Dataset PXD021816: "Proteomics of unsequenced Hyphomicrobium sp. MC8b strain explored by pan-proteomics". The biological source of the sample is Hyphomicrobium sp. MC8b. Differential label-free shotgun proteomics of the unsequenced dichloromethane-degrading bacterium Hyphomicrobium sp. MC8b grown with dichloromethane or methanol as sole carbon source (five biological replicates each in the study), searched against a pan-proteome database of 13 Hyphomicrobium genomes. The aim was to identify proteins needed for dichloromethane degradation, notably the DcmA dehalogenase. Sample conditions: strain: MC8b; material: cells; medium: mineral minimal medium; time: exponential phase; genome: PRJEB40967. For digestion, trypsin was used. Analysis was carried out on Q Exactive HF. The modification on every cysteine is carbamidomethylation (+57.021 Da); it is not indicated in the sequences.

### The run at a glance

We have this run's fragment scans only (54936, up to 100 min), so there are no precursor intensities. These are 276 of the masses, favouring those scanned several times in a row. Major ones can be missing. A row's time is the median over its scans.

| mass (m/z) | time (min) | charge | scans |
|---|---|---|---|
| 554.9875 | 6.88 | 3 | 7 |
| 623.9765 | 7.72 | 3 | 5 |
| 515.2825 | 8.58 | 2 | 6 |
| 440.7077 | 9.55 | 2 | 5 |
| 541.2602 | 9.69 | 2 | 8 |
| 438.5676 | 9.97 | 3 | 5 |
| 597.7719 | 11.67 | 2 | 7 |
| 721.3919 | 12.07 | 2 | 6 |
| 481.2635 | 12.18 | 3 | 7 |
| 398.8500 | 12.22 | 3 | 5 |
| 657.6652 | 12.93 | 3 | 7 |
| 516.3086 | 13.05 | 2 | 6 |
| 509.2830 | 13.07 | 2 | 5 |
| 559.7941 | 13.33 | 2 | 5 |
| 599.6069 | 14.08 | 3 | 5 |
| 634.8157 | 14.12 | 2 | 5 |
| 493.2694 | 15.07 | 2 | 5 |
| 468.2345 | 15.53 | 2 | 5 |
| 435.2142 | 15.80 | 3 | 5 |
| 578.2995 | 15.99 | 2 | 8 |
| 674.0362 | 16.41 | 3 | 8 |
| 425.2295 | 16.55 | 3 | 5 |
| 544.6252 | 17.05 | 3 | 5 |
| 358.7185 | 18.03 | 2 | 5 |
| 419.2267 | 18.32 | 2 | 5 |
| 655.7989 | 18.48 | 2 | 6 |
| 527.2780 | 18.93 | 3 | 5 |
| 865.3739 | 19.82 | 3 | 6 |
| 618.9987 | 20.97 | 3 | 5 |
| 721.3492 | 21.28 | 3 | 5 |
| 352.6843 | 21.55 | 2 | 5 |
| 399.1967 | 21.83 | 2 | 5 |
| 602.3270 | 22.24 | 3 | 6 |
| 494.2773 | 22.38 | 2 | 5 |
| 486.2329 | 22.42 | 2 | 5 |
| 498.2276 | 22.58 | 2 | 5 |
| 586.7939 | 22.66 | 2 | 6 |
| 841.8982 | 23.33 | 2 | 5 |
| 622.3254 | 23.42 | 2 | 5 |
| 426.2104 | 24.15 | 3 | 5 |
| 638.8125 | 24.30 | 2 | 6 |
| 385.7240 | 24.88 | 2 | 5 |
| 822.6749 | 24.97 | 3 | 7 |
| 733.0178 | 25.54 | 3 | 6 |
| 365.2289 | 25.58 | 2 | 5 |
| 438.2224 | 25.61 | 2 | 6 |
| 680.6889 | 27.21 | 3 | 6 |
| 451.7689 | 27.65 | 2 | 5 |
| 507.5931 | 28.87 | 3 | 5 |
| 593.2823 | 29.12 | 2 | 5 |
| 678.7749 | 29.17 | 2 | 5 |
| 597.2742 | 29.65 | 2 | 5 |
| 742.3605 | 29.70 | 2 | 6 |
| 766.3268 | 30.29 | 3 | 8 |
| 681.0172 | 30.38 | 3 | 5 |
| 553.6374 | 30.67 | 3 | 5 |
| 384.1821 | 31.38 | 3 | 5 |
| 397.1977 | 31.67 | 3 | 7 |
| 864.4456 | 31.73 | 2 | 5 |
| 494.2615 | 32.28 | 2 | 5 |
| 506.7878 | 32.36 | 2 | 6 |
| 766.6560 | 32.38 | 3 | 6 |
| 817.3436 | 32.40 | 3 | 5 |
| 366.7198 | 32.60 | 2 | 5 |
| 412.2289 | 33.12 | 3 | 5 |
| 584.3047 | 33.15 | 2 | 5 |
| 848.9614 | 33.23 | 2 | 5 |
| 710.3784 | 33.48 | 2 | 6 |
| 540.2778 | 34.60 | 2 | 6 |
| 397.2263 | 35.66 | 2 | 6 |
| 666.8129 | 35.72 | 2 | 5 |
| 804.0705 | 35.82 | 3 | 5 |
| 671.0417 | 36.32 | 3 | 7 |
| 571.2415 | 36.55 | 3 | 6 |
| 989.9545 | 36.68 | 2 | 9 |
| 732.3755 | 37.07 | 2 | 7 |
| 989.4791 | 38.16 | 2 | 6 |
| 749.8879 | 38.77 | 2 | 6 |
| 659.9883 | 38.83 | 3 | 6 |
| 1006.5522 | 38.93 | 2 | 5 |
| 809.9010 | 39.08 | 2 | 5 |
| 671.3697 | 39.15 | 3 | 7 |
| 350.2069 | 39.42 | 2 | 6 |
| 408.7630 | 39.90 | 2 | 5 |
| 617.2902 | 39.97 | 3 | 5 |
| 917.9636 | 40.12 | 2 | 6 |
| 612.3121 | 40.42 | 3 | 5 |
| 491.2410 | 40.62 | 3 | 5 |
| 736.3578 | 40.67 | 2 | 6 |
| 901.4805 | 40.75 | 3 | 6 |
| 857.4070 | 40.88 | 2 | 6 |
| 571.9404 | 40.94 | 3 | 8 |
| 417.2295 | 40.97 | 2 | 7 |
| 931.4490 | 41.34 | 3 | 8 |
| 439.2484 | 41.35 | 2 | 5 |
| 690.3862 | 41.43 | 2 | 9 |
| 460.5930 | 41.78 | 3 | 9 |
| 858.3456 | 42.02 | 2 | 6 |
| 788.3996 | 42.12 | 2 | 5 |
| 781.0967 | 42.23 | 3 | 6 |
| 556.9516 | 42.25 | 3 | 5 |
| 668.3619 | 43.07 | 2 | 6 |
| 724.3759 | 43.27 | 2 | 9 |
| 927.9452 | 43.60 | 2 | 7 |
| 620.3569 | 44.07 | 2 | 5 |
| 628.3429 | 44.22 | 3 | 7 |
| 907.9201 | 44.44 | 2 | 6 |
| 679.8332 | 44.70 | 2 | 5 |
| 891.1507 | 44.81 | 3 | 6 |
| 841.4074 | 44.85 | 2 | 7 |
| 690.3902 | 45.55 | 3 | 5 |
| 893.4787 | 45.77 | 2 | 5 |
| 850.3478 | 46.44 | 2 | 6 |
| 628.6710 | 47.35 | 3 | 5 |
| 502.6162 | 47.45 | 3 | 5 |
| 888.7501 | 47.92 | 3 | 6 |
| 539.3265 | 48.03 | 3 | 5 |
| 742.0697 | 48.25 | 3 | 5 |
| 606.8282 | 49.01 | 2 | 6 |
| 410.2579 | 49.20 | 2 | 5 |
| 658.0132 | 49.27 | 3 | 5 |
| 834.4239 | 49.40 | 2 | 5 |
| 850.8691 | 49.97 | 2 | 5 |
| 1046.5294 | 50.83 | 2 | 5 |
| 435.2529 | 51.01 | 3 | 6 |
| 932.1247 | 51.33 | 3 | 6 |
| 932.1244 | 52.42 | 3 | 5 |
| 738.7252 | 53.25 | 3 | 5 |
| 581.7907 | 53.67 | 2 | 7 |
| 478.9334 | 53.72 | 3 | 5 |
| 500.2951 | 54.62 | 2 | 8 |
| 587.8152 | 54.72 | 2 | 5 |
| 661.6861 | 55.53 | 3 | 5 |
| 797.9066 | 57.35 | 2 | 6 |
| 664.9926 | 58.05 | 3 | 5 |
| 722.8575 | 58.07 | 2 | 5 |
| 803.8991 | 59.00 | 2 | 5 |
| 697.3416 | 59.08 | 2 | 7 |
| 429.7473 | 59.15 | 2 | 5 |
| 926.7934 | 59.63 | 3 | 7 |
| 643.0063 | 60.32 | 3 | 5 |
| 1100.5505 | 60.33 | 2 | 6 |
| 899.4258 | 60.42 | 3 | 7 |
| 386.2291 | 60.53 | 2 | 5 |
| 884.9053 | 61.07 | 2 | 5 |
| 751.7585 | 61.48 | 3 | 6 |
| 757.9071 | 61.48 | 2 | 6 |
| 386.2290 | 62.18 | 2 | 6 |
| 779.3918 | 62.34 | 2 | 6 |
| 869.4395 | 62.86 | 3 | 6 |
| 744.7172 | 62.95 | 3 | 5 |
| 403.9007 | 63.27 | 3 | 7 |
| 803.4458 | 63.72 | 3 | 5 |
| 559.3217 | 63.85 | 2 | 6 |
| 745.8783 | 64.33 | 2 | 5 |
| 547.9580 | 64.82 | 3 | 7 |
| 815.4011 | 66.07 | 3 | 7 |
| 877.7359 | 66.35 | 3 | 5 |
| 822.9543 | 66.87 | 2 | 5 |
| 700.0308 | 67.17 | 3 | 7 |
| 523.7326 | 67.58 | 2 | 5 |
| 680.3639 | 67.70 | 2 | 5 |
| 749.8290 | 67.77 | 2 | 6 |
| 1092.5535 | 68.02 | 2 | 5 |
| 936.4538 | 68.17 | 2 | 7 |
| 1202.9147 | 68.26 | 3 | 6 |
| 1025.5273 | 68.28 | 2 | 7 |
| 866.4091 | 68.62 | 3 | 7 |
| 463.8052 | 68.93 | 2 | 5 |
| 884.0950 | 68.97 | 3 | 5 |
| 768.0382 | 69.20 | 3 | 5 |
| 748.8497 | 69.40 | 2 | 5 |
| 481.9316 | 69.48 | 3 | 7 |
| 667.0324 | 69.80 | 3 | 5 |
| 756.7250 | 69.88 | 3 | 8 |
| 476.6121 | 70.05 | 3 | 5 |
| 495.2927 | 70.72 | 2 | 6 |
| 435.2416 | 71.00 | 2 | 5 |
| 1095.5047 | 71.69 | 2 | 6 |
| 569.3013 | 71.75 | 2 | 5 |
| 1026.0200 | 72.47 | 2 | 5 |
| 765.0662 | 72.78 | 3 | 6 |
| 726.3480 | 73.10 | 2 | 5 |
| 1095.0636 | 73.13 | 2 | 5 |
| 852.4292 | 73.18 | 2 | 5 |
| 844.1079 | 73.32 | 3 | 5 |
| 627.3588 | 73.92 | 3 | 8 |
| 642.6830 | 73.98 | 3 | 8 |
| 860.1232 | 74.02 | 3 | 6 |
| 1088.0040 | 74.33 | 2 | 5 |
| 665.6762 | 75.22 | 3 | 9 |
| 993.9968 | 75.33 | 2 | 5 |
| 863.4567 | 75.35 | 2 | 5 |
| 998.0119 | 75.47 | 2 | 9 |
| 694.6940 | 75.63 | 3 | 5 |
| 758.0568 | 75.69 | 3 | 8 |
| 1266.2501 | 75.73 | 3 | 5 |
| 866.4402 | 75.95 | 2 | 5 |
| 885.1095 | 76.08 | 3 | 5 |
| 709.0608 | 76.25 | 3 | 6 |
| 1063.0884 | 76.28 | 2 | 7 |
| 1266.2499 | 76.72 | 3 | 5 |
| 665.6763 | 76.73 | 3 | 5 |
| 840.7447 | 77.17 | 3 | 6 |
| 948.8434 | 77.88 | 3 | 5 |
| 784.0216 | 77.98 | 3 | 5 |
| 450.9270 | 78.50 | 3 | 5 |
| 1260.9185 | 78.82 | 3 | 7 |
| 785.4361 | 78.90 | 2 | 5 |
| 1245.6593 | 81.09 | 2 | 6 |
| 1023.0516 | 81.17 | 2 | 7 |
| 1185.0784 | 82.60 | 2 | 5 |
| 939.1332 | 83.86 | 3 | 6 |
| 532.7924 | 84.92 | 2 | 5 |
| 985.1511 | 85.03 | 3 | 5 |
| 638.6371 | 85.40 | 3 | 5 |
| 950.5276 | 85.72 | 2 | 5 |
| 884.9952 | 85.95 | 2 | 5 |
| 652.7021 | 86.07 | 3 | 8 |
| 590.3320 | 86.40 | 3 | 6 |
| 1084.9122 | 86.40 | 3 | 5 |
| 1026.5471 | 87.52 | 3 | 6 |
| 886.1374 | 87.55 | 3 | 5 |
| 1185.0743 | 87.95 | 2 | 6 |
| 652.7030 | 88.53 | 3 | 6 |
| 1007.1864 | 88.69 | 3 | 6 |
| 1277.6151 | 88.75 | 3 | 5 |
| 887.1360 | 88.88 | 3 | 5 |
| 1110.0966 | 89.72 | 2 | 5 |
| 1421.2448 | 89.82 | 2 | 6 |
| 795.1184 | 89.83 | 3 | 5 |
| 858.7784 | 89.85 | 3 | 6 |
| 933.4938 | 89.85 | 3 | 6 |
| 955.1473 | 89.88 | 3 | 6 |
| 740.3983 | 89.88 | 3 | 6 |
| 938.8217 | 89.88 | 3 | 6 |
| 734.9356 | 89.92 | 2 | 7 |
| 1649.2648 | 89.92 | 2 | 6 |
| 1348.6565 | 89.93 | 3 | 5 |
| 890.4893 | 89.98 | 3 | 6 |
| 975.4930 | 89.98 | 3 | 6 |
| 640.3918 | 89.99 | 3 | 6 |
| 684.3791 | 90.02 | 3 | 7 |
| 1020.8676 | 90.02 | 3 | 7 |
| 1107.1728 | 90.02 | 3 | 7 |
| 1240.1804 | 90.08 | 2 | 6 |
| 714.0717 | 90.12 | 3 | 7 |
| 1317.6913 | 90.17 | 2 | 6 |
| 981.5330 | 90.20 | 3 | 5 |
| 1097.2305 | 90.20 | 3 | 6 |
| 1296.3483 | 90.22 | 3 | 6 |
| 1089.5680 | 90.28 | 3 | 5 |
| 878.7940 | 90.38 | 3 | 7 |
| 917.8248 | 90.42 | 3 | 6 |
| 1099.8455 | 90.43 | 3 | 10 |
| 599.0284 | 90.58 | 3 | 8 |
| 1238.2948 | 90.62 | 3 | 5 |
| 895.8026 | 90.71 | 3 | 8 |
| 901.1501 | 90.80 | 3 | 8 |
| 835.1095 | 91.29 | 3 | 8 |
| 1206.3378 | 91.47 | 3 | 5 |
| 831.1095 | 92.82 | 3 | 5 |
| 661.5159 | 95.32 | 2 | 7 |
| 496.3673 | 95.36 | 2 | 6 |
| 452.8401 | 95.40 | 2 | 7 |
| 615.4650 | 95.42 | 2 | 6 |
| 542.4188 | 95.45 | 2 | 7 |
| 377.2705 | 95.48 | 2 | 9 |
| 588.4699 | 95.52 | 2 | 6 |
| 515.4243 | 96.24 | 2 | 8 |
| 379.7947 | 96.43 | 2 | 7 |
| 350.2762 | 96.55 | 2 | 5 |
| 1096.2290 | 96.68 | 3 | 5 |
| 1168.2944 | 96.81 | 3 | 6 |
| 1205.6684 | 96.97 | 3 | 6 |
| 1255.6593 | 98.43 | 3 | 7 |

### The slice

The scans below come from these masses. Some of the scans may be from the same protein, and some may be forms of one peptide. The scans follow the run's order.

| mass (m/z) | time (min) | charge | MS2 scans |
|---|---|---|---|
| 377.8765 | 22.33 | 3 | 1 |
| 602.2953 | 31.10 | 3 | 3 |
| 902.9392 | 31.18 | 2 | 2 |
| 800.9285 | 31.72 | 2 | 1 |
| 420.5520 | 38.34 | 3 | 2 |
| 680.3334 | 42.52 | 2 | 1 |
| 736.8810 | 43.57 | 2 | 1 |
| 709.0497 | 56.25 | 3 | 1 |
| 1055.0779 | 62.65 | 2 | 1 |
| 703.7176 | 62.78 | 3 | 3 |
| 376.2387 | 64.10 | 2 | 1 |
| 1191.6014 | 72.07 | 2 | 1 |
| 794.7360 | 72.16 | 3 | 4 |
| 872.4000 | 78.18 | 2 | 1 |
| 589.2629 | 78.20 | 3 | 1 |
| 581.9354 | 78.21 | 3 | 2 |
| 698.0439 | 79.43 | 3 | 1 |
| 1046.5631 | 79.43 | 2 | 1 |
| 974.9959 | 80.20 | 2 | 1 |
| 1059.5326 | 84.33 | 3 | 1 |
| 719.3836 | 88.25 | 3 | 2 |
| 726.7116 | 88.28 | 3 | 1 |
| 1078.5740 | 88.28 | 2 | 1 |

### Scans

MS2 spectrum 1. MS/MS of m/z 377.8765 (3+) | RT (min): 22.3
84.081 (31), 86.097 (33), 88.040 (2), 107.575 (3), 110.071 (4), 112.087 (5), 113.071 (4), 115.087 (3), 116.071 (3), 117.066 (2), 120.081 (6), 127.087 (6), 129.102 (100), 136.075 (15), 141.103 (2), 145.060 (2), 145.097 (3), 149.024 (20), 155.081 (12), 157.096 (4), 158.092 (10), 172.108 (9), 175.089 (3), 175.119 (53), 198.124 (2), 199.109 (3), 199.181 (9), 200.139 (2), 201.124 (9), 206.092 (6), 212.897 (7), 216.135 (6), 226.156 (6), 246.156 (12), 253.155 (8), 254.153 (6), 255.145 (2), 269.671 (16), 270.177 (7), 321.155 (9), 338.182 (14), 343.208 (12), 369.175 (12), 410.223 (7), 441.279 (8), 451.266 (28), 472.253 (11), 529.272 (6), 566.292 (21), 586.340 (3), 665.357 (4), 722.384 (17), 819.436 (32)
Fragment annotation:
175.12	y1
338.18	y2
451.27	y3
566.29	y4
665.36	y5
722.38	y6
819.44	y7
410.22	y7(2+)
157.10	b3(2+)
158.09	y1-NH3
321.16	y2-NH3
369.18	internal PGVD
84.08	immonium K-NH3
86.10	immonium L/I
88.04	immonium D
112.09	immonium R-NH3
136.08	immonium Y
Peptide candidates:
- PSKPGVDIYR (98%)

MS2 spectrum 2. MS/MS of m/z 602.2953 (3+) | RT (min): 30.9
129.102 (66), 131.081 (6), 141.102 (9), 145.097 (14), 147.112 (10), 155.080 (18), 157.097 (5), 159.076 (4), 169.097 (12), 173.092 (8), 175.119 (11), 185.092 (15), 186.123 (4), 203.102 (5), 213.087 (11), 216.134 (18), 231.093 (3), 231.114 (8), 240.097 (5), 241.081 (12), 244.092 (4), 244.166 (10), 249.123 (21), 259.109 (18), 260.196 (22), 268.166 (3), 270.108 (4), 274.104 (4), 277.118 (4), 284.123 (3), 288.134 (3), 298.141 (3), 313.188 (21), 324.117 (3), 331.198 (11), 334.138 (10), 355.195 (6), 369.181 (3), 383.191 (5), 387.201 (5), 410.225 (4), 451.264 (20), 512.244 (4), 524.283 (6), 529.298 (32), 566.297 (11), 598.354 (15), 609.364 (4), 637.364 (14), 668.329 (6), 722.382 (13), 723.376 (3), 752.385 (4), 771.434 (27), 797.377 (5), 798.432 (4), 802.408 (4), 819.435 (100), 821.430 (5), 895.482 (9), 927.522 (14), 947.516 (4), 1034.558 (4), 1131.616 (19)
Compared with scan 1, the neutral mass is about 673.26 Da heavier. Shared peaks include that scan's y1, y3, y4, y6, y7 and y7(2+).
Fragment annotation:
175.12	y1
451.26	y3
566.30	y4
722.38	y6
819.44	y7
410.23	y7(2+)
947.52	y8
1034.56	y9
1131.62	y10
752.39	y13(2+)
173.09	b2
802.41	y7-NH3
155.08	b2-H2O
284.12	b3-H2O
145.10	a2
313.19	internal PSK
Peptide candidates:
- ATEEQDPSKPGVDIYR (99%)

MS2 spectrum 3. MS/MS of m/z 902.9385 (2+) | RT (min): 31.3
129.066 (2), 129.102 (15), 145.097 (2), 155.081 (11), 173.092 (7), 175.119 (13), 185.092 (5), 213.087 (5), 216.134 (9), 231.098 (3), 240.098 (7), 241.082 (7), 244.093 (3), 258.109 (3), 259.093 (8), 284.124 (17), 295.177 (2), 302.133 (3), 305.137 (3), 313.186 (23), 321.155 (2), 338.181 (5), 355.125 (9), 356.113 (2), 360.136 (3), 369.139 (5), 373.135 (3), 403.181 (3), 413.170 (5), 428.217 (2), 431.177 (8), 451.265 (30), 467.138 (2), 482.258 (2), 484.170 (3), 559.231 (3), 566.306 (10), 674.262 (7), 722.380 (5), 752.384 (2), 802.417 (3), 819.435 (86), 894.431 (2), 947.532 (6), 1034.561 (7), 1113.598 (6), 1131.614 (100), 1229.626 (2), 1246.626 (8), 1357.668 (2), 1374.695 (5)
The same neutral mass as scan 2, at another charge and at about the same time. The peaks in common include that scan's y1, y3, y6, y7, y8, y9, y10 and y13(2+).
Fragment annotation:
175.12	y1
338.18	y2
451.27	y3
722.38	y6
819.44	y7
947.53	y8
1034.56	y9
1131.61	y10
566.31	y10(2+)
1246.63	y11
1374.70	y12
752.38	y13(2+)
173.09	b2
302.13	b3
431.18	b4
559.23	b5
674.26	b6
321.16	y2-NH3
802.42	y7-NH3
1113.60	y10-H2O
1229.63	y11-NH3
1357.67	y12-NH3
155.08	b2-H2O
284.12	b3-H2O
413.17	b4-H2O
145.10	a2
403.18	a4
894.43	parent-NH3(2+)
185.09	internal PS
213.09	internal DP
216.13	internal SK
231.10	internal TE
240.10	internal EQ-H2O
241.08	internal EE-H2O
244.09	internal QD
258.11	internal EQ
259.09	internal EE
295.18	internal PSK-H2O
313.19	internal PSK
355.13	internal EQD-H2O
360.14	internal TEE
373.14	internal EQD
482.26	internal PGVDI
Peptide candidates:
- ATEEQDPSKPGVDIYR (99%)

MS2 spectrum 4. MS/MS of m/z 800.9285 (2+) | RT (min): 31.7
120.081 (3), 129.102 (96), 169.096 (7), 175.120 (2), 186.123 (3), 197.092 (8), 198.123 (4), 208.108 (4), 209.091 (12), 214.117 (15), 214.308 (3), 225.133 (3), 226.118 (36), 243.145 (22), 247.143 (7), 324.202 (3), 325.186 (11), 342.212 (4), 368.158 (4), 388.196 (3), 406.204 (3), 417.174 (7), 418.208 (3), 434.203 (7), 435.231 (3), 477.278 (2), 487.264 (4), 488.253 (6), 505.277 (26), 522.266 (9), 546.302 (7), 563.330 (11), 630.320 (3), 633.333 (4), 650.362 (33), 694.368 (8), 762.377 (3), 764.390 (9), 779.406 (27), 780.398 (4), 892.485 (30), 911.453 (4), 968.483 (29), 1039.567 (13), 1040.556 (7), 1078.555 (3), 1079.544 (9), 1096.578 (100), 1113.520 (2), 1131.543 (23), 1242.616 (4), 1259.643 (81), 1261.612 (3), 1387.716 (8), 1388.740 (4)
Fragment annotation:
563.33	y4
650.36	y5
779.41	y6
892.49	y7
1039.57	y8
1096.58	y9
1259.64	y10
630.32	y10(2+)
1387.72	y11
694.37	y11(2+)
214.12	b2
342.21	b3
505.28	b4
129.10	y1-H2O
546.30	y4-NH3
633.33	y5-NH3
762.38	y6-NH3
1078.56	y9-H2O
1079.54	y9-NH3
1242.62	y10-NH3
197.09	b2-NH3
324.20	b3-H2O
325.19	b3-NH3
487.26	b4-H2O
488.25	b4-NH3
186.12	a2
477.28	a4
243.15	internal NK
368.16	internal YGF
120.08	immonium F
Peptide candidates:
- VNKYGFIESPYRK (99%)

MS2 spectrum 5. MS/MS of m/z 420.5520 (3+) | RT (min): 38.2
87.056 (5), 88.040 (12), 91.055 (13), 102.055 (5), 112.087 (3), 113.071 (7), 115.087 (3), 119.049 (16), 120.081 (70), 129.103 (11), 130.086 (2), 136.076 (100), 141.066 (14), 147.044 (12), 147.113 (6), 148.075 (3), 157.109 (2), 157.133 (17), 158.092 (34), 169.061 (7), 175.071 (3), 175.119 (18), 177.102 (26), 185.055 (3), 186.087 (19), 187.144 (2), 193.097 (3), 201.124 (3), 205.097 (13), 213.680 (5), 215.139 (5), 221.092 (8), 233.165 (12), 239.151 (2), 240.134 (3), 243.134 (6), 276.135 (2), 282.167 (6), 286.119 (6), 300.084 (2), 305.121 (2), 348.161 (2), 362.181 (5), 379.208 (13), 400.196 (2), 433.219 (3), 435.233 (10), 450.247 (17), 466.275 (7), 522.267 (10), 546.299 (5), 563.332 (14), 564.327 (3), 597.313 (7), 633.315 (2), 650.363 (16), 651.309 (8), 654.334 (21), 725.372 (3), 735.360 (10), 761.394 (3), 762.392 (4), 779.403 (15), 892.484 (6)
Compared with scan 4, the neutral mass is about 341.21 Da lighter. Recurring here: scan 4's y4, y5, y6 and y7.
Fragment annotation:
147.11	y1
466.28	y3
563.33	y4
282.17	y4(2+)
650.36	y5
779.40	y6
892.48	y7
221.09	b2
129.10	y1-H2O
130.09	y1-NH3
546.30	y4-NH3
761.39	y6-H2O
193.10	a2
102.06	immonium E
112.09	immonium R-NH3
120.08	immonium F
136.08	immonium Y
Peptide candidates:
- YGFIESPYRK (99%)

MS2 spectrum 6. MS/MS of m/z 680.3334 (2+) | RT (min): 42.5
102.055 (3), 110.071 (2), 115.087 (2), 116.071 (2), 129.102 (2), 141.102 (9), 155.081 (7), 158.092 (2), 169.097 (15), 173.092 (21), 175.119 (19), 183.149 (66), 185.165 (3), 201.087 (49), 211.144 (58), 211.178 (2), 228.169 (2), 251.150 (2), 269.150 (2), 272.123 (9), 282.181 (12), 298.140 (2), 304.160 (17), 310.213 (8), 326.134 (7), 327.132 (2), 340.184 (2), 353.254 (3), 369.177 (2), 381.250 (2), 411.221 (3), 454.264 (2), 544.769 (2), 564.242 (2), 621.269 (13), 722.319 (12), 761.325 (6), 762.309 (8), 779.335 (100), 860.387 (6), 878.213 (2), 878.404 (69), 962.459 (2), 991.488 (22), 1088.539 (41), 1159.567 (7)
Fragment annotation:
175.12	y1
304.16	y2
564.24	y4
621.27	y5
722.32	y6
779.34	y7
878.40	y8
991.49	y9
1088.54	y10
544.77	y10(2+)
1159.57	y11
201.09	b2
272.12	b3
369.18	b4
158.09	y1-NH3
761.33	y7-H2O
762.31	y7-NH3
860.39	y8-H2O
173.09	a2
141.10	internal AP-CO
169.10	internal AP
183.15	internal PL-CO
211.14	internal PL
282.18	internal APL
298.14	internal EAP
310.21	internal PLV
381.25	internal APLV
411.22	internal EAPL
102.06	immonium E
Peptide candidates:
- AEAPLVGTGMEER (99%)

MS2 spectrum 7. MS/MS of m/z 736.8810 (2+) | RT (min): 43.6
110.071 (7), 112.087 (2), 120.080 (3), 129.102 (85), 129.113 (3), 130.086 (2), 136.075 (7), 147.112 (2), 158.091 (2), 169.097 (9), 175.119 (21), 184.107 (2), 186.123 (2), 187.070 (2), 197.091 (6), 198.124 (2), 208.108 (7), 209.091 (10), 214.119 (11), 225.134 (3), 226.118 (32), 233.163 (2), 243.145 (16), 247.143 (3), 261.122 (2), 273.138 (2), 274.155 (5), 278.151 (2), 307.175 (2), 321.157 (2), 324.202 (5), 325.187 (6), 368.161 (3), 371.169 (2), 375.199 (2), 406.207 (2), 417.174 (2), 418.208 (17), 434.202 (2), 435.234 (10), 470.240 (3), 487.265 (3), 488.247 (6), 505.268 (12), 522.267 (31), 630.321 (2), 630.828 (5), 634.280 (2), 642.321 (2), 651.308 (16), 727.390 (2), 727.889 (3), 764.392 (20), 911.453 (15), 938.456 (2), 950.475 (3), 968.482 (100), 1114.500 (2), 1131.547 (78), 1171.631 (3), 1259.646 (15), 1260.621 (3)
Relative to scan 4, the neutral mass is about 128.10 Da lighter. Shared peaks include scan 4's b2 and b4. Shifted by that mass: scan 4's y4 to 435.23 (y3 here), y5 to 522.27 (y4 here), y6 to 651.31 (y5 here), y7 to 764.39 (y6 here), y8 to 911.45 (y7 here).
Fragment annotation:
175.12	y1
435.23	y3
522.27	y4
651.31	y5
764.39	y6
911.45	y7
968.48	y8
1131.55	y9
1259.65	y10
630.32	y10(2+)
214.12	b2
505.27	b4
158.09	y1-NH3
321.16	y2-NH3
418.21	y3-NH3
634.28	y5-NH3
950.48	y8-H2O
197.09	b2-NH3
324.20	b3-H2O
325.19	b3-NH3
487.27	b4-H2O
488.25	b4-NH3
186.12	a2
243.15	internal NK
261.12	internal PY
368.16	internal YGF
406.21	internal NKY
112.09	immonium R-NH3
120.08	immonium F
129.11	immonium R
136.08	immonium Y
Peptide candidates:
- VNKYGFIESPYR (99%)

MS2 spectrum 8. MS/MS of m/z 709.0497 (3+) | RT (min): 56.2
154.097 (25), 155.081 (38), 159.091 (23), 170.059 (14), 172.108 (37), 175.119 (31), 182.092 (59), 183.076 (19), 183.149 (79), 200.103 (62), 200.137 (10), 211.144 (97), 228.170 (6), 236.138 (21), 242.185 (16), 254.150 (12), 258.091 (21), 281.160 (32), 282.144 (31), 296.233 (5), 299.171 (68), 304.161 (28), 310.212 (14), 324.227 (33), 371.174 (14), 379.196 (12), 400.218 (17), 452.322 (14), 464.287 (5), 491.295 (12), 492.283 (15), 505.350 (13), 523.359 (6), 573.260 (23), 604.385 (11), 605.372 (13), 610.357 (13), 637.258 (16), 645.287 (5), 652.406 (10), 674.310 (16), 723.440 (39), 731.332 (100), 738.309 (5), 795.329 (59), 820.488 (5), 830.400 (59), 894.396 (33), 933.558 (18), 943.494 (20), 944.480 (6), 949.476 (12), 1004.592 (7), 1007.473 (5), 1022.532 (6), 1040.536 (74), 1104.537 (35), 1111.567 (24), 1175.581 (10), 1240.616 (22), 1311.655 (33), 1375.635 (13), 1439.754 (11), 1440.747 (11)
Fragment annotation:
175.12	y1
304.16	y2
637.26	y5
738.31	y6
795.33	y7
894.40	y8
1007.47	y9
1104.54	y10
1175.58	y11
1375.64	y13
200.10	b2
299.17	b3
573.26	y5-CH4SO
674.31	y6-CH4SO
731.33	y7-CH4SO
830.40	y8-CH4SO
1040.54	y10-CH4SO
1111.57	y11-CH4SO
1240.62	y12-CH4SO
1311.66	y13-CH4SO
1439.75	y14-CH4SO
182.09	b2-H2O
183.08	b2-NH3
281.16	b3-H2O
282.14	b3-NH3
379.20	b4-NH3
491.30	b5-H2O
492.28	b5-NH3
604.39	b6-H2O
605.37	b6-NH3
172.11	a2
310.21	internal VPL
324.23	internal PLI
400.22	internal KAEA
452.32	internal PLIK
523.36	internal PLIKA
652.41	internal PLIKAE
1440.75	y14-CH4SO M+1
Peptide candidates:
- QAVPLIKAEAPLVGTGM(+15.99)EER (99%)

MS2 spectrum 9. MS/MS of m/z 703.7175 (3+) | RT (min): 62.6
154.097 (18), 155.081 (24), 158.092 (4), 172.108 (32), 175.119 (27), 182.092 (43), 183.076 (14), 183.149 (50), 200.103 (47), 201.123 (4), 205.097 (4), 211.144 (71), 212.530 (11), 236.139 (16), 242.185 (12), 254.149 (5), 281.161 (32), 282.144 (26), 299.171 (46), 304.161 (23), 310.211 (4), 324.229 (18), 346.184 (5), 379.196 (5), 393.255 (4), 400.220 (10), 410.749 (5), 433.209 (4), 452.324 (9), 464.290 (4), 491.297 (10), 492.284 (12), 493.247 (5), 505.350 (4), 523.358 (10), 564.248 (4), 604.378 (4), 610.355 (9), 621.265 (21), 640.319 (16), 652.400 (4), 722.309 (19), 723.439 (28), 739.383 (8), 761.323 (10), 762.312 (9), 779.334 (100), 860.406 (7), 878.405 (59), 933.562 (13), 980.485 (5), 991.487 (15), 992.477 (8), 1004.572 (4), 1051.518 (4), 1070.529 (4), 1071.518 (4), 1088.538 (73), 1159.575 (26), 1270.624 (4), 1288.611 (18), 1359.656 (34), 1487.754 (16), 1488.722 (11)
Against scan 8, this peptide measures about 16.00 Da lighter. The peaks in common include that scan's b2, b3, y1 and y2. Moved by the same mass: scan 8's y5 to 621.27, y6 to 722.31, y7 to 779.33, y8 to 878.41, y9 to 991.49.
Fragment annotation:
175.12	y1
304.16	y2
433.21	y3
564.25	y4
621.27	y5
722.31	y6
779.33	y7
878.41	y8
991.49	y9
1088.54	y10
1159.58	y11
1288.61	y12
1359.66	y13
1487.75	y14
200.10	b2
299.17	b3
158.09	y1-NH3
761.32	y7-H2O
762.31	y7-NH3
1070.53	y10-H2O
1071.52	y10-NH3
182.09	b2-H2O
183.08	b2-NH3
281.16	b3-H2O
282.14	b3-NH3
379.20	b4-NH3
491.30	b5-H2O
492.28	b5-NH3
604.38	b6-H2O
1004.57	b10-NH3
172.11	a2
183.15	internal PL-CO
211.14	internal PL
242.19	internal IK
310.21	internal VPL
324.23	internal PLI
400.22	internal KAEA
452.32	internal PLIK
523.36	internal PLIKA
652.40	internal PLIKAE
Peptide candidates:
- QAVPLIKAEAPLVGTGMEER (99%)

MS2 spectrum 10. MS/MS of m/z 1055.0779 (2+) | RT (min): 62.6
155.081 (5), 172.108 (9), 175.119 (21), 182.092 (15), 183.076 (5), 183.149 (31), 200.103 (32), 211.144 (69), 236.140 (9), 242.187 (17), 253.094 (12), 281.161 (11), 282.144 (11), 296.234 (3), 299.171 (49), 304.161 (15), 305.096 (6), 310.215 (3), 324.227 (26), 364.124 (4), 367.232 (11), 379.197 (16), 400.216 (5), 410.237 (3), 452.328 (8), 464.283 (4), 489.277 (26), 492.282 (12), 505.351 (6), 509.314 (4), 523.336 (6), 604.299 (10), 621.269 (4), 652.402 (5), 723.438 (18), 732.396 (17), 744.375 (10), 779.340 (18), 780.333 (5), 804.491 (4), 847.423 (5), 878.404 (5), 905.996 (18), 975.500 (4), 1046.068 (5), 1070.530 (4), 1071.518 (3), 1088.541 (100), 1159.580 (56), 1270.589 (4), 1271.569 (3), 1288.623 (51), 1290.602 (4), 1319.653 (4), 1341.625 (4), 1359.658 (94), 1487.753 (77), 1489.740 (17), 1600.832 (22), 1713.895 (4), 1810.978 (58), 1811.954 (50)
Same neutral mass as scan 9, at another charge and at about the same time. Recurring here: scan 9's y5, y7, y8, y10, y11, y12, y13 and y14.
Fragment annotation:
175.12	y1
304.16	y2
621.27	y5
779.34	y7
878.40	y8
1088.54	y10
1159.58	y11
1288.62	y12
1359.66	y13
1487.75	y14
744.38	y14(2+)
1600.83	y15
1810.98	y17
906.00	y17(2+)
200.10	b2
299.17	b3
509.31	b5
1070.53	y10-H2O
1071.52	y10-NH3
182.09	b2-H2O
183.08	b2-NH3
281.16	b3-H2O
282.14	b3-NH3
379.20	b4-NH3
492.28	b5-NH3
804.49	b8-NH3
172.11	a2
1046.07	parent-H2O(2+)
183.15	internal PL-CO
211.14	internal PL
242.19	internal IK
310.22	internal VPL
324.23	internal PLI
367.23	internal PLVG
400.22	internal KAEA
652.40	internal PLIKAE
Peptide candidates:
- QAVPLIKAEAPLVGTGMEER (99%)

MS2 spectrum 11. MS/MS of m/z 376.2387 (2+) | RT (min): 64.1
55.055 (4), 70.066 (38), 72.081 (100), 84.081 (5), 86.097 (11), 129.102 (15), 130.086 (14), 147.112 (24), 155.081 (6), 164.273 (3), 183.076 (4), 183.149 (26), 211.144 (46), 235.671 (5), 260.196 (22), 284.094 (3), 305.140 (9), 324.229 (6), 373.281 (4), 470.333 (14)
Fragment annotation:
147.11	y1
260.20	y2
373.28	y3
470.33	y4
235.67	y4(2+)
183.08	b2
129.10	y1-H2O
130.09	y1-NH3
155.08	a2
183.15	internal PL-CO
211.14	internal PL
324.23	internal PLI
70.07	immonium P
72.08	immonium V
84.08	immonium K-NH3
86.10	immonium L/I
Peptide candidates:
- (-17.03)-QAVPLIK (99%)

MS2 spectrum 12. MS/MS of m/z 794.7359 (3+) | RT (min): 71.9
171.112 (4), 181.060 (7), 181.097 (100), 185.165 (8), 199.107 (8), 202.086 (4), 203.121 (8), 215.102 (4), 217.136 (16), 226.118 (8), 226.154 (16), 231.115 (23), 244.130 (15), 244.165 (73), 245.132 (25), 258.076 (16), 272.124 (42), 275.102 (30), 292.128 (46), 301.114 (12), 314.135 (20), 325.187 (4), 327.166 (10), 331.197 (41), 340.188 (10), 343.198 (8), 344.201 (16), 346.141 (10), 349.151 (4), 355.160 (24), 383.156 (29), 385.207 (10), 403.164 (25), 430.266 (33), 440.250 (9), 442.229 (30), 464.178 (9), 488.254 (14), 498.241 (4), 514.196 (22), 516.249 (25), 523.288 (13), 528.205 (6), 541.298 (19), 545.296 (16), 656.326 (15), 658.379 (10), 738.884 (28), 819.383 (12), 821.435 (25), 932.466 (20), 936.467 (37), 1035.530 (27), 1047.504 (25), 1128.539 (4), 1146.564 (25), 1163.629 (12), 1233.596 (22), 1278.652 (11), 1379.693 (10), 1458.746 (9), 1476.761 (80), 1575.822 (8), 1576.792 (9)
Fragment annotation:
244.17	y2
331.20	y3
430.27	y4
545.30	y5
658.38	y6
821.44	y7
936.47	y8
1035.53	y9
1163.63	y10
1278.65	y11
1379.69	y12
1476.76	y13
738.88	y13(2+)
1575.82	y14
292.13	b2
349.15	b3
464.18	b4
226.15	y2-H2O
1458.75	y13-H2O
275.10	b2-NH3
171.11	internal PT-CO
181.10	internal PT-H2O
199.11	internal PT
203.12	internal VM-CO
215.10	internal DV
217.14	internal ML-CO
231.12	internal VM
244.13	internal DK
245.13	internal ML
272.12	internal GDV
301.11	internal QGD
314.14	internal PTD
343.20	internal DKV
344.20	internal VML
346.14	internal DVM
403.16	internal GDVM
442.23	internal PTDK
541.30	internal PTDKV
656.33	internal PTDKVD
Peptide candidates:
- YQGDVMLVPTDKVDYIDVSPK (99%)

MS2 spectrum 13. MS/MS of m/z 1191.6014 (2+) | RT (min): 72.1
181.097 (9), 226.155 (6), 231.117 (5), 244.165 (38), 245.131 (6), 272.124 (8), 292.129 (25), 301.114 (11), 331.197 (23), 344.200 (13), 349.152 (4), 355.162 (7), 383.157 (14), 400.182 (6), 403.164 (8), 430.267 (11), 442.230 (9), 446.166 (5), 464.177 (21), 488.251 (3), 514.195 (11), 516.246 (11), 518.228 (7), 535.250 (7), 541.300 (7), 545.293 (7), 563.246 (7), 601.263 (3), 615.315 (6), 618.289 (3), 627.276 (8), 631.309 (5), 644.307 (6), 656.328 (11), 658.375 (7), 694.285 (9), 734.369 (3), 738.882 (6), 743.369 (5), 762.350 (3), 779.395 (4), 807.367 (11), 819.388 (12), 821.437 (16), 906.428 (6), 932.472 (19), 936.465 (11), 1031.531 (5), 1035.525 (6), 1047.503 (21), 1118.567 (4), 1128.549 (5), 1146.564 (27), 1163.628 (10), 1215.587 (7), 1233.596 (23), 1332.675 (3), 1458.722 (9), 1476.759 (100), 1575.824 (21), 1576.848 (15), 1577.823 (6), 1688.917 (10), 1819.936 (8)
Same neutral mass as scan 12, at another charge and at about the same time. Shared peaks include that scan's y6, y7, y8, y9, y10, y13, y13(2+) and y14.
Fragment annotation:
244.17	y2
331.20	y3
430.27	y4
545.29	y5
658.38	y6
821.44	y7
936.47	y8
1035.53	y9
1163.63	y10
1476.76	y13
738.88	y13(2+)
1575.82	y14
1688.92	y15
1819.94	y16
292.13	b2
349.15	b3
464.18	b4
563.25	b5
694.29	b6
807.37	b7
906.43	b8
226.16	y2-H2O
446.17	b4-H2O
535.25	a5
231.12	internal VM
245.13	internal ML
272.12	internal GDV
301.11	internal QGD
344.20	internal VML
400.18	internal QGDV
403.16	internal GDVM
442.23	internal PTDK
541.30	internal PTDKV
656.33	internal PTDKVD
Peptide candidates:
- YQGDVMLVPTDKVDYIDVSPK (99%)

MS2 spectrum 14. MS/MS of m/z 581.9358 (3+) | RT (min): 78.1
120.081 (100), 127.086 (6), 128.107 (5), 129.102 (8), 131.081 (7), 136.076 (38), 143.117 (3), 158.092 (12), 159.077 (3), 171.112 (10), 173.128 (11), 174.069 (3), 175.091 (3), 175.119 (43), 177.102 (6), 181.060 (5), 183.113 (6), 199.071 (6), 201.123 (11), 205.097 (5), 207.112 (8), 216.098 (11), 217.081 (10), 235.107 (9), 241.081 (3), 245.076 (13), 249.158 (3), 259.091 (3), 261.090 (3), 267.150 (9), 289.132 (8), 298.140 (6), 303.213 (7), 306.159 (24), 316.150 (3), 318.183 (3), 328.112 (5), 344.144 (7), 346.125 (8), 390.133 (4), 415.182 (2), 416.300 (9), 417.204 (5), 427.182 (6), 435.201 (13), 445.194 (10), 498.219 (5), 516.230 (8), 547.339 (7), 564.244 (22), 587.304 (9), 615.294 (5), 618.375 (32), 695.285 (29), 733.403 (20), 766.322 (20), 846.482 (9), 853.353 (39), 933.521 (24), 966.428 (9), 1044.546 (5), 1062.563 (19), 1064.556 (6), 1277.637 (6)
Fragment annotation:
175.12	y1
306.16	y2
435.20	y3
564.24	y4
695.29	y5
766.32	y6
853.35	y7
427.18	y7(2+)
966.43	y8
201.12	b2
316.15	b3
445.19	b4
615.29	b6
158.09	y1-NH3
289.13	y2-NH3
183.11	b2-H2O
298.14	b3-H2O
173.13	a2
587.30	a6
131.08	internal SA-CO
159.08	internal SA
199.07	internal TD-H2O
207.11	internal AY-CO
217.08	internal TD
235.11	internal AY
241.08	internal EE-H2O
245.08	internal DE
259.09	internal EE
261.09	internal ME
328.11	internal TDE-H2O
344.14	internal DEV
346.13	internal TDE
390.13	internal MEE
415.18	internal DEVA
136.08	immonium Y
Peptide candidates:
- VTDEVAYLSAMEEMR (95%)
Apparently also in the isolation window: LGFFSQESLDAMIKR, charge 3, m/z 581.30; its peaks: b2 171.11, y2 303.21, b3 318.18, y3 416.30, y4 547.34, y5 618.38, y6 733.40, y7 846.48, y8 933.52, y9 1062.56

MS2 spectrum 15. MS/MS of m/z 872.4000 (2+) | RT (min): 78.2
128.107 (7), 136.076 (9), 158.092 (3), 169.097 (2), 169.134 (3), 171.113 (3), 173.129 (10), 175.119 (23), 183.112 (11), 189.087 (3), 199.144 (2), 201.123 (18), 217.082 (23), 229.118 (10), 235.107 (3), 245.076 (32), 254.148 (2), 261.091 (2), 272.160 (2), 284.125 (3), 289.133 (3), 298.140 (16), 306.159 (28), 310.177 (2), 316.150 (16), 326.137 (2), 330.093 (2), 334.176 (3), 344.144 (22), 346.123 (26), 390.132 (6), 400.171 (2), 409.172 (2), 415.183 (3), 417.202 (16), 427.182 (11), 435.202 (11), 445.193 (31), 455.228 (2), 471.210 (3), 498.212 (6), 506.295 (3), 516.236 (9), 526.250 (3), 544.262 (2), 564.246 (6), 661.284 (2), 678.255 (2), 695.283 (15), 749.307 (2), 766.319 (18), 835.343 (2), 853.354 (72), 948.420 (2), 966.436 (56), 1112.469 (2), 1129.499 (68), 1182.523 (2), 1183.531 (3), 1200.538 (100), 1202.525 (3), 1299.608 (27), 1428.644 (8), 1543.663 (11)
The same neutral mass as scan 14, at another charge and at about the same time. Recurring here: that scan's y2, y3, y4, y5, y6, y7, y7(2+) and y8.
Fragment annotation:
175.12	y1
306.16	y2
435.20	y3
564.25	y4
695.28	y5
766.32	y6
853.35	y7
427.18	y7(2+)
966.44	y8
1129.50	y9
1200.54	y10
1299.61	y11
1428.64	y12
1543.66	y13
201.12	b2
316.15	b3
445.19	b4
544.26	b5
158.09	y1-NH3
289.13	y2-NH3
678.26	y5-NH3
835.34	y7-H2O
948.42	y8-H2O
1112.47	y9-NH3
1182.52	y10-H2O
183.11	b2-H2O
298.14	b3-H2O
526.25	b5-H2O
173.13	a2
171.11	internal VA
189.09	internal TD-CO
217.08	internal TD
229.12	internal EV
235.11	internal AY
245.08	internal DE
254.15	internal LSA-H2O
261.09	internal ME
272.16	internal LSA
326.14	internal DEV-H2O
334.18	internal VAY
344.14	internal DEV
346.12	internal TDE
390.13	internal MEE
415.18	internal DEVA
136.08	immonium Y
1183.53	y10-H2O M+1
Peptide candidates:
- VTDEVAYLSAMEEMR (99%)

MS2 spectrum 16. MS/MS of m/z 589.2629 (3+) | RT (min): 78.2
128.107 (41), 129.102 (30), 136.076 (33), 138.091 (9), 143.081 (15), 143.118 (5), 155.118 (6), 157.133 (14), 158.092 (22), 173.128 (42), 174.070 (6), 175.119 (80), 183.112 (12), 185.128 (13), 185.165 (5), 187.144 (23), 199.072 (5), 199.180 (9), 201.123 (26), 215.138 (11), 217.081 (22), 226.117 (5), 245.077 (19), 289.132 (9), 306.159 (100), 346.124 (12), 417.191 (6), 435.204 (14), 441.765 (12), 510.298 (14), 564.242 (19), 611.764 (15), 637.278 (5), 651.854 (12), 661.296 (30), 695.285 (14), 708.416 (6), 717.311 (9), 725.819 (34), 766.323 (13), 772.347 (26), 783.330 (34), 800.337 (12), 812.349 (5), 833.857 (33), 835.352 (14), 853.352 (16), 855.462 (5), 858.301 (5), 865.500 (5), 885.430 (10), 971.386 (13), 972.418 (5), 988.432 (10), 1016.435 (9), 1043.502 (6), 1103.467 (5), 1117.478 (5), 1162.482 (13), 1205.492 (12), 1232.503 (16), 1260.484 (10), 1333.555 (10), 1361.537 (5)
Fragment annotation: none
Peptide candidates: not identified

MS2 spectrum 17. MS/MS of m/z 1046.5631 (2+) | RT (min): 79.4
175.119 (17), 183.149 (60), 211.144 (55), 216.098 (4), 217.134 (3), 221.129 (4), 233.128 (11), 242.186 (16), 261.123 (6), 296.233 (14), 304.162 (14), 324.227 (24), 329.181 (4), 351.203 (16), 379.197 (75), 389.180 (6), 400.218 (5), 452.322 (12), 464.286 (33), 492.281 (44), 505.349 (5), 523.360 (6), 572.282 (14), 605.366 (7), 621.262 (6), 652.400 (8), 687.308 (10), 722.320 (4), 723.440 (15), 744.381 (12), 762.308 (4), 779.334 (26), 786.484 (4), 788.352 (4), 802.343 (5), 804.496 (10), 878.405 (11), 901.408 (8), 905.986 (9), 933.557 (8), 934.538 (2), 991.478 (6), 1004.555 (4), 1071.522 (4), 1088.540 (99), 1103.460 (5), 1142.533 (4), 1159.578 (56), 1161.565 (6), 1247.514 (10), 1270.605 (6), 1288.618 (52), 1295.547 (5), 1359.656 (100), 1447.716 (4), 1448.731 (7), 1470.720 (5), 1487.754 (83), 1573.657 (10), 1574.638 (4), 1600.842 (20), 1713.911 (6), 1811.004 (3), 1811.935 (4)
Relative to scan 9, the neutral mass is about 17.02 Da lighter. The peaks in common include scan 9's y7, y8, y9, y10, y11, y12, y13 and y14.
Fragment annotation:
175.12	y1
304.16	y2
621.26	y5
722.32	y6
779.33	y7
878.41	y8
991.48	y9
1088.54	y10
1159.58	y11
1288.62	y12
1359.66	y13
1487.75	y14
744.38	y14(2+)
1600.84	y15
1713.91	y16
905.99	y17(2+)
379.20	b4
492.28	b5
605.37	b6
804.50	b8
762.31	y7-NH3
1071.52	y10-NH3
1270.61	y12-H2O
1470.72	y14-NH3
786.48	b8-H2O
351.20	a4
464.29	a5
183.15	internal PL-CO
211.14	internal PL
216.10	internal GTG
242.19	internal IK
324.23	internal PLI
329.18	internal KAE
400.22	internal KAEA
452.32	internal PLIK
523.36	internal PLIKA
652.40	internal PLIKAE
Peptide candidates:
- (-17.03)-QAVPLIKAEAPLVGTGMEER (99%)

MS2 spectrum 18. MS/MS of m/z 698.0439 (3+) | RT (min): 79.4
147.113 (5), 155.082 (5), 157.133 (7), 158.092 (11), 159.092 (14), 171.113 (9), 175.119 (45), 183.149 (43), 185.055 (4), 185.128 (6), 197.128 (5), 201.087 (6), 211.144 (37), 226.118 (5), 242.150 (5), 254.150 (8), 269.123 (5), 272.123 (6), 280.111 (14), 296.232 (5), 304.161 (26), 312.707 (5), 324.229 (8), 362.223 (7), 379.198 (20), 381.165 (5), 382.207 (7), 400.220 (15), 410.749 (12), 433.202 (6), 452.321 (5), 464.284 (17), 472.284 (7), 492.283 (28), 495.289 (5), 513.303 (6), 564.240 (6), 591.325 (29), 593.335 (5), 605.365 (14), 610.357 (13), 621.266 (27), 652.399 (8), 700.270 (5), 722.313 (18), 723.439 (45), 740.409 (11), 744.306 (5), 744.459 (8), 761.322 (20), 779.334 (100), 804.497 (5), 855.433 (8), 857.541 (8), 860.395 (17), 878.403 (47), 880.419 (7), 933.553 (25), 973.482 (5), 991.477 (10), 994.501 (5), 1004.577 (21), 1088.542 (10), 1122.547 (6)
Same neutral mass as scan 17, at another charge and at about the same time. Recurring here: that scan's b8, y1, y2, y5, y6, y7, y8 and y10.
Fragment annotation:
175.12	y1
304.16	y2
433.20	y3
564.24	y4
621.27	y5
722.31	y6
779.33	y7
878.40	y8
1088.54	y10
379.20	b4
492.28	b5
605.37	b6
804.50	b8
1004.58	b10
158.09	y1-NH3
761.32	y7-H2O
381.17	y7-H2O(2+)
860.40	y8-H2O
973.48	y9-H2O
155.08	a2
254.15	a3
464.28	a5
171.11	internal AV
183.15	internal PL-CO
197.13	internal VP
201.09	internal AE
211.14	internal PL
272.12	internal AEA
324.23	internal PLI
400.22	internal KAEA
452.32	internal PLIK
652.40	internal PLIKAE
Peptide candidates:
- (-17.03)-QAVPLIKAEAPLVGTGMEER (99%)

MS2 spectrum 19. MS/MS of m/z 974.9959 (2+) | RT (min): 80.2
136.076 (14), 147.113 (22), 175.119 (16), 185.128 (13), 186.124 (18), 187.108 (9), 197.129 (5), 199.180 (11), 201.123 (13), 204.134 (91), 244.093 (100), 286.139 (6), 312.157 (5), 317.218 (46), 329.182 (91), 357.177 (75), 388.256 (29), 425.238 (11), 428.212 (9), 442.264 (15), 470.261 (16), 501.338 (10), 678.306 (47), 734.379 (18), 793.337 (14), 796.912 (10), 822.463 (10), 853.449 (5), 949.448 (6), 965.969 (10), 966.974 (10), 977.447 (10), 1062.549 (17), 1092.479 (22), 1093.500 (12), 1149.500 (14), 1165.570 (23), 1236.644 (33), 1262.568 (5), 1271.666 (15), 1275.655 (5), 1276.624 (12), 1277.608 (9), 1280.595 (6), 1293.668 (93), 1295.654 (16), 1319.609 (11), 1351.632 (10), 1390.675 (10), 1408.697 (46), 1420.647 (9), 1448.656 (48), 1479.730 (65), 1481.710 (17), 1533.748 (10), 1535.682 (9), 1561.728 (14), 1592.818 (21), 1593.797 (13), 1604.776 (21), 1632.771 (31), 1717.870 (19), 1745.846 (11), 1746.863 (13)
Fragment annotation:
147.11	y1
204.13	y2
317.22	y3
388.26	y4
501.34	y5
1236.64	y12
1293.67	y13
1408.70	y14
1479.73	y15
1592.82	y16
796.91	y16(2+)
853.45	y17(2+)
244.09	b3
357.18	b4
470.26	b5
1149.50	b12
1319.61	b14
1448.66	b15
1561.73	b16
1632.77	b17
1745.85	b18
186.12	y2-H2O
187.11	y2-NH3
1275.66	y13-H2O
1390.68	y14-H2O
329.18	a4
442.26	a5
1420.65	a15
1533.75	a16
1604.78	a17
1717.87	a18
185.13	internal IA
286.14	internal GDI
1746.86	b18 M+1
Peptide candidates:
- AGDIIADGPSTELGELALGK with a sodium ion in place of a proton (+21.982 Da) (unlocalised) (90%)

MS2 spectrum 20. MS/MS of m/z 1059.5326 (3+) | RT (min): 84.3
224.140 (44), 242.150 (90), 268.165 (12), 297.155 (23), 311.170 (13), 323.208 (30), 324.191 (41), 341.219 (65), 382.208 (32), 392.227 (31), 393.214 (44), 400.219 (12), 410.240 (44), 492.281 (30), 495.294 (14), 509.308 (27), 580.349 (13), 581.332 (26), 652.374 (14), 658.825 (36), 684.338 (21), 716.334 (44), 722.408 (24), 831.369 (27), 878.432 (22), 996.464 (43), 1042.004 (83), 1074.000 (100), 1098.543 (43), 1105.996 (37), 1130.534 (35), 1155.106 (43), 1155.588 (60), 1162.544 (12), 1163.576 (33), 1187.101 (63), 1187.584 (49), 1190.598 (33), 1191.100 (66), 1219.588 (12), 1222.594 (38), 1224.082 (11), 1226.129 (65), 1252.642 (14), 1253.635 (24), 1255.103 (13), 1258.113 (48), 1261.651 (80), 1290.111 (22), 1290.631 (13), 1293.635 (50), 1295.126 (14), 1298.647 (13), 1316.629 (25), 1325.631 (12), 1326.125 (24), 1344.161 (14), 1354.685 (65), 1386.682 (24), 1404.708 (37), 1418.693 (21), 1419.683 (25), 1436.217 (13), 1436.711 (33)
Fragment annotation:
1106.00	y19(2+)
1162.54	y20(2+)
1290.11	y23(2+)
1325.63	y24(2+)
1418.69	y26(2+)
242.15	b2
341.22	b3
1316.63	y24-H2O(2+)
224.14	b2-H2O
323.21	b3-H2O
324.19	b3-NH3
410.24	b4-H2O
509.31	b5-H2O
580.35	b6-H2O
581.33	b6-NH3
652.37	b7-NH3
722.41	b8-H2O
1326.13	y24(2+) M+1
Peptide candidates:
- QLVSVAAALIPFLENDDANRALM(+31.99)GSNMQR (20%)
- QLVSVAAALIPFLENDDANRALMGSNM(+31.99)QR (15%)
These differ only in where the modification sits.

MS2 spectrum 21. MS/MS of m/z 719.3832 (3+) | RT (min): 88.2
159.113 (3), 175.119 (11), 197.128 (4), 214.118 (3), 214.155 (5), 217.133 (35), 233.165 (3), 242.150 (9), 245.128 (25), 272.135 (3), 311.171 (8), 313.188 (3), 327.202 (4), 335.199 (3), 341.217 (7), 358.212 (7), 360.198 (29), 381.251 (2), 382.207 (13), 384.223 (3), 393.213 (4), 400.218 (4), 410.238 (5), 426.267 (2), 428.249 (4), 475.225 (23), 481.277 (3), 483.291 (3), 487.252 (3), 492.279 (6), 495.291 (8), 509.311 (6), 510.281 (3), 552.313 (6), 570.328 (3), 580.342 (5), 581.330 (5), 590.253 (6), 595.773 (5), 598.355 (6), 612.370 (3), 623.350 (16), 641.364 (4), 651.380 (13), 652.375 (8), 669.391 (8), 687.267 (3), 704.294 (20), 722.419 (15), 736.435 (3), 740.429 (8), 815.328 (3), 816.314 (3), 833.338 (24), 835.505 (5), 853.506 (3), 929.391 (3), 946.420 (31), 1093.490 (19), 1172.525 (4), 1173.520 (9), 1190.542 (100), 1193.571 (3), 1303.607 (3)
Fragment annotation:
175.12	y1
360.20	y3
475.23	y4
590.25	y5
704.29	y6
833.34	y7
946.42	y8
1093.49	y9
1190.54	y10
595.77	y10(2+)
242.15	b2
341.22	b3
428.25	b4
598.36	b6
669.39	b7
740.43	b8
853.51	b9
272.14	y2-NH3
687.27	y6-NH3
815.33	y7-H2O
816.31	y7-NH3
929.39	y8-NH3
1172.53	y10-H2O
1173.52	y10-NH3
410.24	b4-H2O
509.31	b5-H2O
580.34	b6-H2O
581.33	b6-NH3
651.38	b7-H2O
722.42	b8-H2O
835.51	b9-H2O
214.16	a2
214.12	internal AAA
217.13	internal PF-CO
245.13	internal PF
313.19	internal VAAA
327.20	internal AAAL
358.21	internal IPF
487.25	internal PFLE
Peptide candidates:
- QLVSVAAALIPFLENDDANR (99%)

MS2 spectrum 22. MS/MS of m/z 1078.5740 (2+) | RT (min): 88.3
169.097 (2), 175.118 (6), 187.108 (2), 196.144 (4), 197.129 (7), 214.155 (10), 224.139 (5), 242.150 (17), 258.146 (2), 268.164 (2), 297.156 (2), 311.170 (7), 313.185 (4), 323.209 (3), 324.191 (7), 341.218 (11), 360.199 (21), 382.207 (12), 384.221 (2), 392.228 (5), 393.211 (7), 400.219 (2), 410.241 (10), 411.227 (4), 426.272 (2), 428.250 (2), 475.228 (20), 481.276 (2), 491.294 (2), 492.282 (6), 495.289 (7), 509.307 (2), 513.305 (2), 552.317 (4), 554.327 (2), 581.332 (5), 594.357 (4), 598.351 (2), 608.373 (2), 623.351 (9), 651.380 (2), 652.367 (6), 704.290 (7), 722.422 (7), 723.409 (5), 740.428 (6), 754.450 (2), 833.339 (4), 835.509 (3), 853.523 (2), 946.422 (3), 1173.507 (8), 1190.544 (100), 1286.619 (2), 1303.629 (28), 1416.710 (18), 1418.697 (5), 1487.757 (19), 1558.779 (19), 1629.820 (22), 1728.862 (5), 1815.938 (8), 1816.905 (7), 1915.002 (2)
Same neutral mass as scan 21, at another charge and at about the same time. Recurring here: that scan's b9, y1, y3, y4, y6, y7, y8 and y10.
Fragment annotation:
175.12	y1
360.20	y3
475.23	y4
704.29	y6
833.34	y7
946.42	y8
1190.54	y10
1303.63	y11
1416.71	y12
1487.76	y13
1558.78	y14
1629.82	y15
1815.94	y17
1915.00	y18
242.15	b2
341.22	b3
428.25	b4
598.35	b6
740.43	b8
853.52	b9
1173.51	y10-NH3
224.14	b2-H2O
323.21	b3-H2O
324.19	b3-NH3
410.24	b4-H2O
411.23	b4-NH3
509.31	b5-H2O
581.33	b6-NH3
651.38	b7-H2O
652.37	b7-NH3
722.42	b8-H2O
723.41	b8-NH3
835.51	b9-H2O
214.16	a2
169.10	internal VS-H2O
187.11	internal VS
258.15	internal SVA
313.19	internal VAAA
Peptide candidates:
- QLVSVAAALIPFLENDDANR (99%)

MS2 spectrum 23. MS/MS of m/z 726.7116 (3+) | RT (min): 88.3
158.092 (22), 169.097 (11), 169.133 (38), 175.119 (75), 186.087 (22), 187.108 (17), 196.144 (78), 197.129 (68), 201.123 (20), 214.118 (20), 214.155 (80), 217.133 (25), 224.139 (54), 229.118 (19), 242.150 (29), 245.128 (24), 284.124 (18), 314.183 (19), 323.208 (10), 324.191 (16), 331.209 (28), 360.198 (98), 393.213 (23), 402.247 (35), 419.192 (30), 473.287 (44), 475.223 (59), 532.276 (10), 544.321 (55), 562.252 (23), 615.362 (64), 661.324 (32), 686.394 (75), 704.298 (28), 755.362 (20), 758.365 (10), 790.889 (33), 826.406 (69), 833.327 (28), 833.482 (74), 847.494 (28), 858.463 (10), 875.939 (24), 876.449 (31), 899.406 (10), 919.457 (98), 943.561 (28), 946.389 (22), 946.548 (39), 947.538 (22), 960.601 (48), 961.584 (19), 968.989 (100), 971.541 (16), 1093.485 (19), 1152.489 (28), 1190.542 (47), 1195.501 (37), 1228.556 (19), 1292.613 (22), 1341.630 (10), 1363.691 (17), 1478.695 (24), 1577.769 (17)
Fragment annotation: none
Peptide candidates: unassigned

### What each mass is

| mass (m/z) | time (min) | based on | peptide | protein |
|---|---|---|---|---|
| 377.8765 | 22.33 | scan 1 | PSKPGVDIYR | rpoB |
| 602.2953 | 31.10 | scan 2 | ATEEQDPSKPGVDIYR | rpoB |
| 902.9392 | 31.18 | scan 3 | ATEEQDPSKPGVDIYR | rpoB |
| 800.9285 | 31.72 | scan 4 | VNKYGFIESPYRK | rpoB |
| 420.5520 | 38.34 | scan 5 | YGFIESPYRK | rpoB |
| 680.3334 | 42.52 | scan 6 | AEAPLVGTGMEER | rpoB |
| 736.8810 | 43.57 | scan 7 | VNKYGFIESPYR | rpoB |
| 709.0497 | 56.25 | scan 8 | QAVPLIKAEAPLVGTGM(+15.99)EER | rpoB |
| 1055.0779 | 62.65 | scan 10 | QAVPLIKAEAPLVGTGMEER | rpoB |
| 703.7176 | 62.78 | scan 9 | QAVPLIKAEAPLVGTGMEER | rpoB |
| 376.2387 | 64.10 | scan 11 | (-17.03)-QAVPLIK | rpoB |
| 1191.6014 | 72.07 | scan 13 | YQGDVMLVPTDKVDYIDVSPK | rpoB |
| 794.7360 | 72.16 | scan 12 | YQGDVMLVPTDKVDYIDVSPK | rpoB |
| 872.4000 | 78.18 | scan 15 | VTDEVAYLSAMEEMR | rpoB (or a close relative) |
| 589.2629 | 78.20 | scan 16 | unknown | - |
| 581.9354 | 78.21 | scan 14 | VTDEVAYLSAMEEMR | rpoB (or a close relative) |
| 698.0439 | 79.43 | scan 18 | (-17.03)-QAVPLIKAEAPLVGTGMEER | rpoB |
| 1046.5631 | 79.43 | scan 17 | (-17.03)-QAVPLIKAEAPLVGTGMEER | rpoB |
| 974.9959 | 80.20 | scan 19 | AGDIIADGPSTELGELALGK + a sodium ion in place of a proton (+21.982 Da) (site open) | rpoB |
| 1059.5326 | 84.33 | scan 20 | QLVSVAAALIPFLENDDANRALM(+31.99)GSNMQR (only a guess) | rpoB, if the peptide is right |
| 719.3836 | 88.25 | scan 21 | QLVSVAAALIPFLENDDANR | rpoB |
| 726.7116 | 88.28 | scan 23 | unknown | - |
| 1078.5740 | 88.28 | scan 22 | QLVSVAAALIPFLENDDANR | rpoB |

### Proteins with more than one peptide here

- Scans 1, 2, 3, 4, 5, 6, 7, 8, 9, 10, 11, 12, 13, 14, 15, 17, 18, 19, 21 and 22: 12 peptides of DNA-directed RNA polymerase subunit beta (rpoB, N0BCF3, Hyphomicrobium denitrificans). These scans cover residues 590-602, 608-622, 647-687, 697-716, 745-760 and 787-806 of its 1383 residues. 1 of the peptides could also come from a close relative. Scan 20 may belong here too.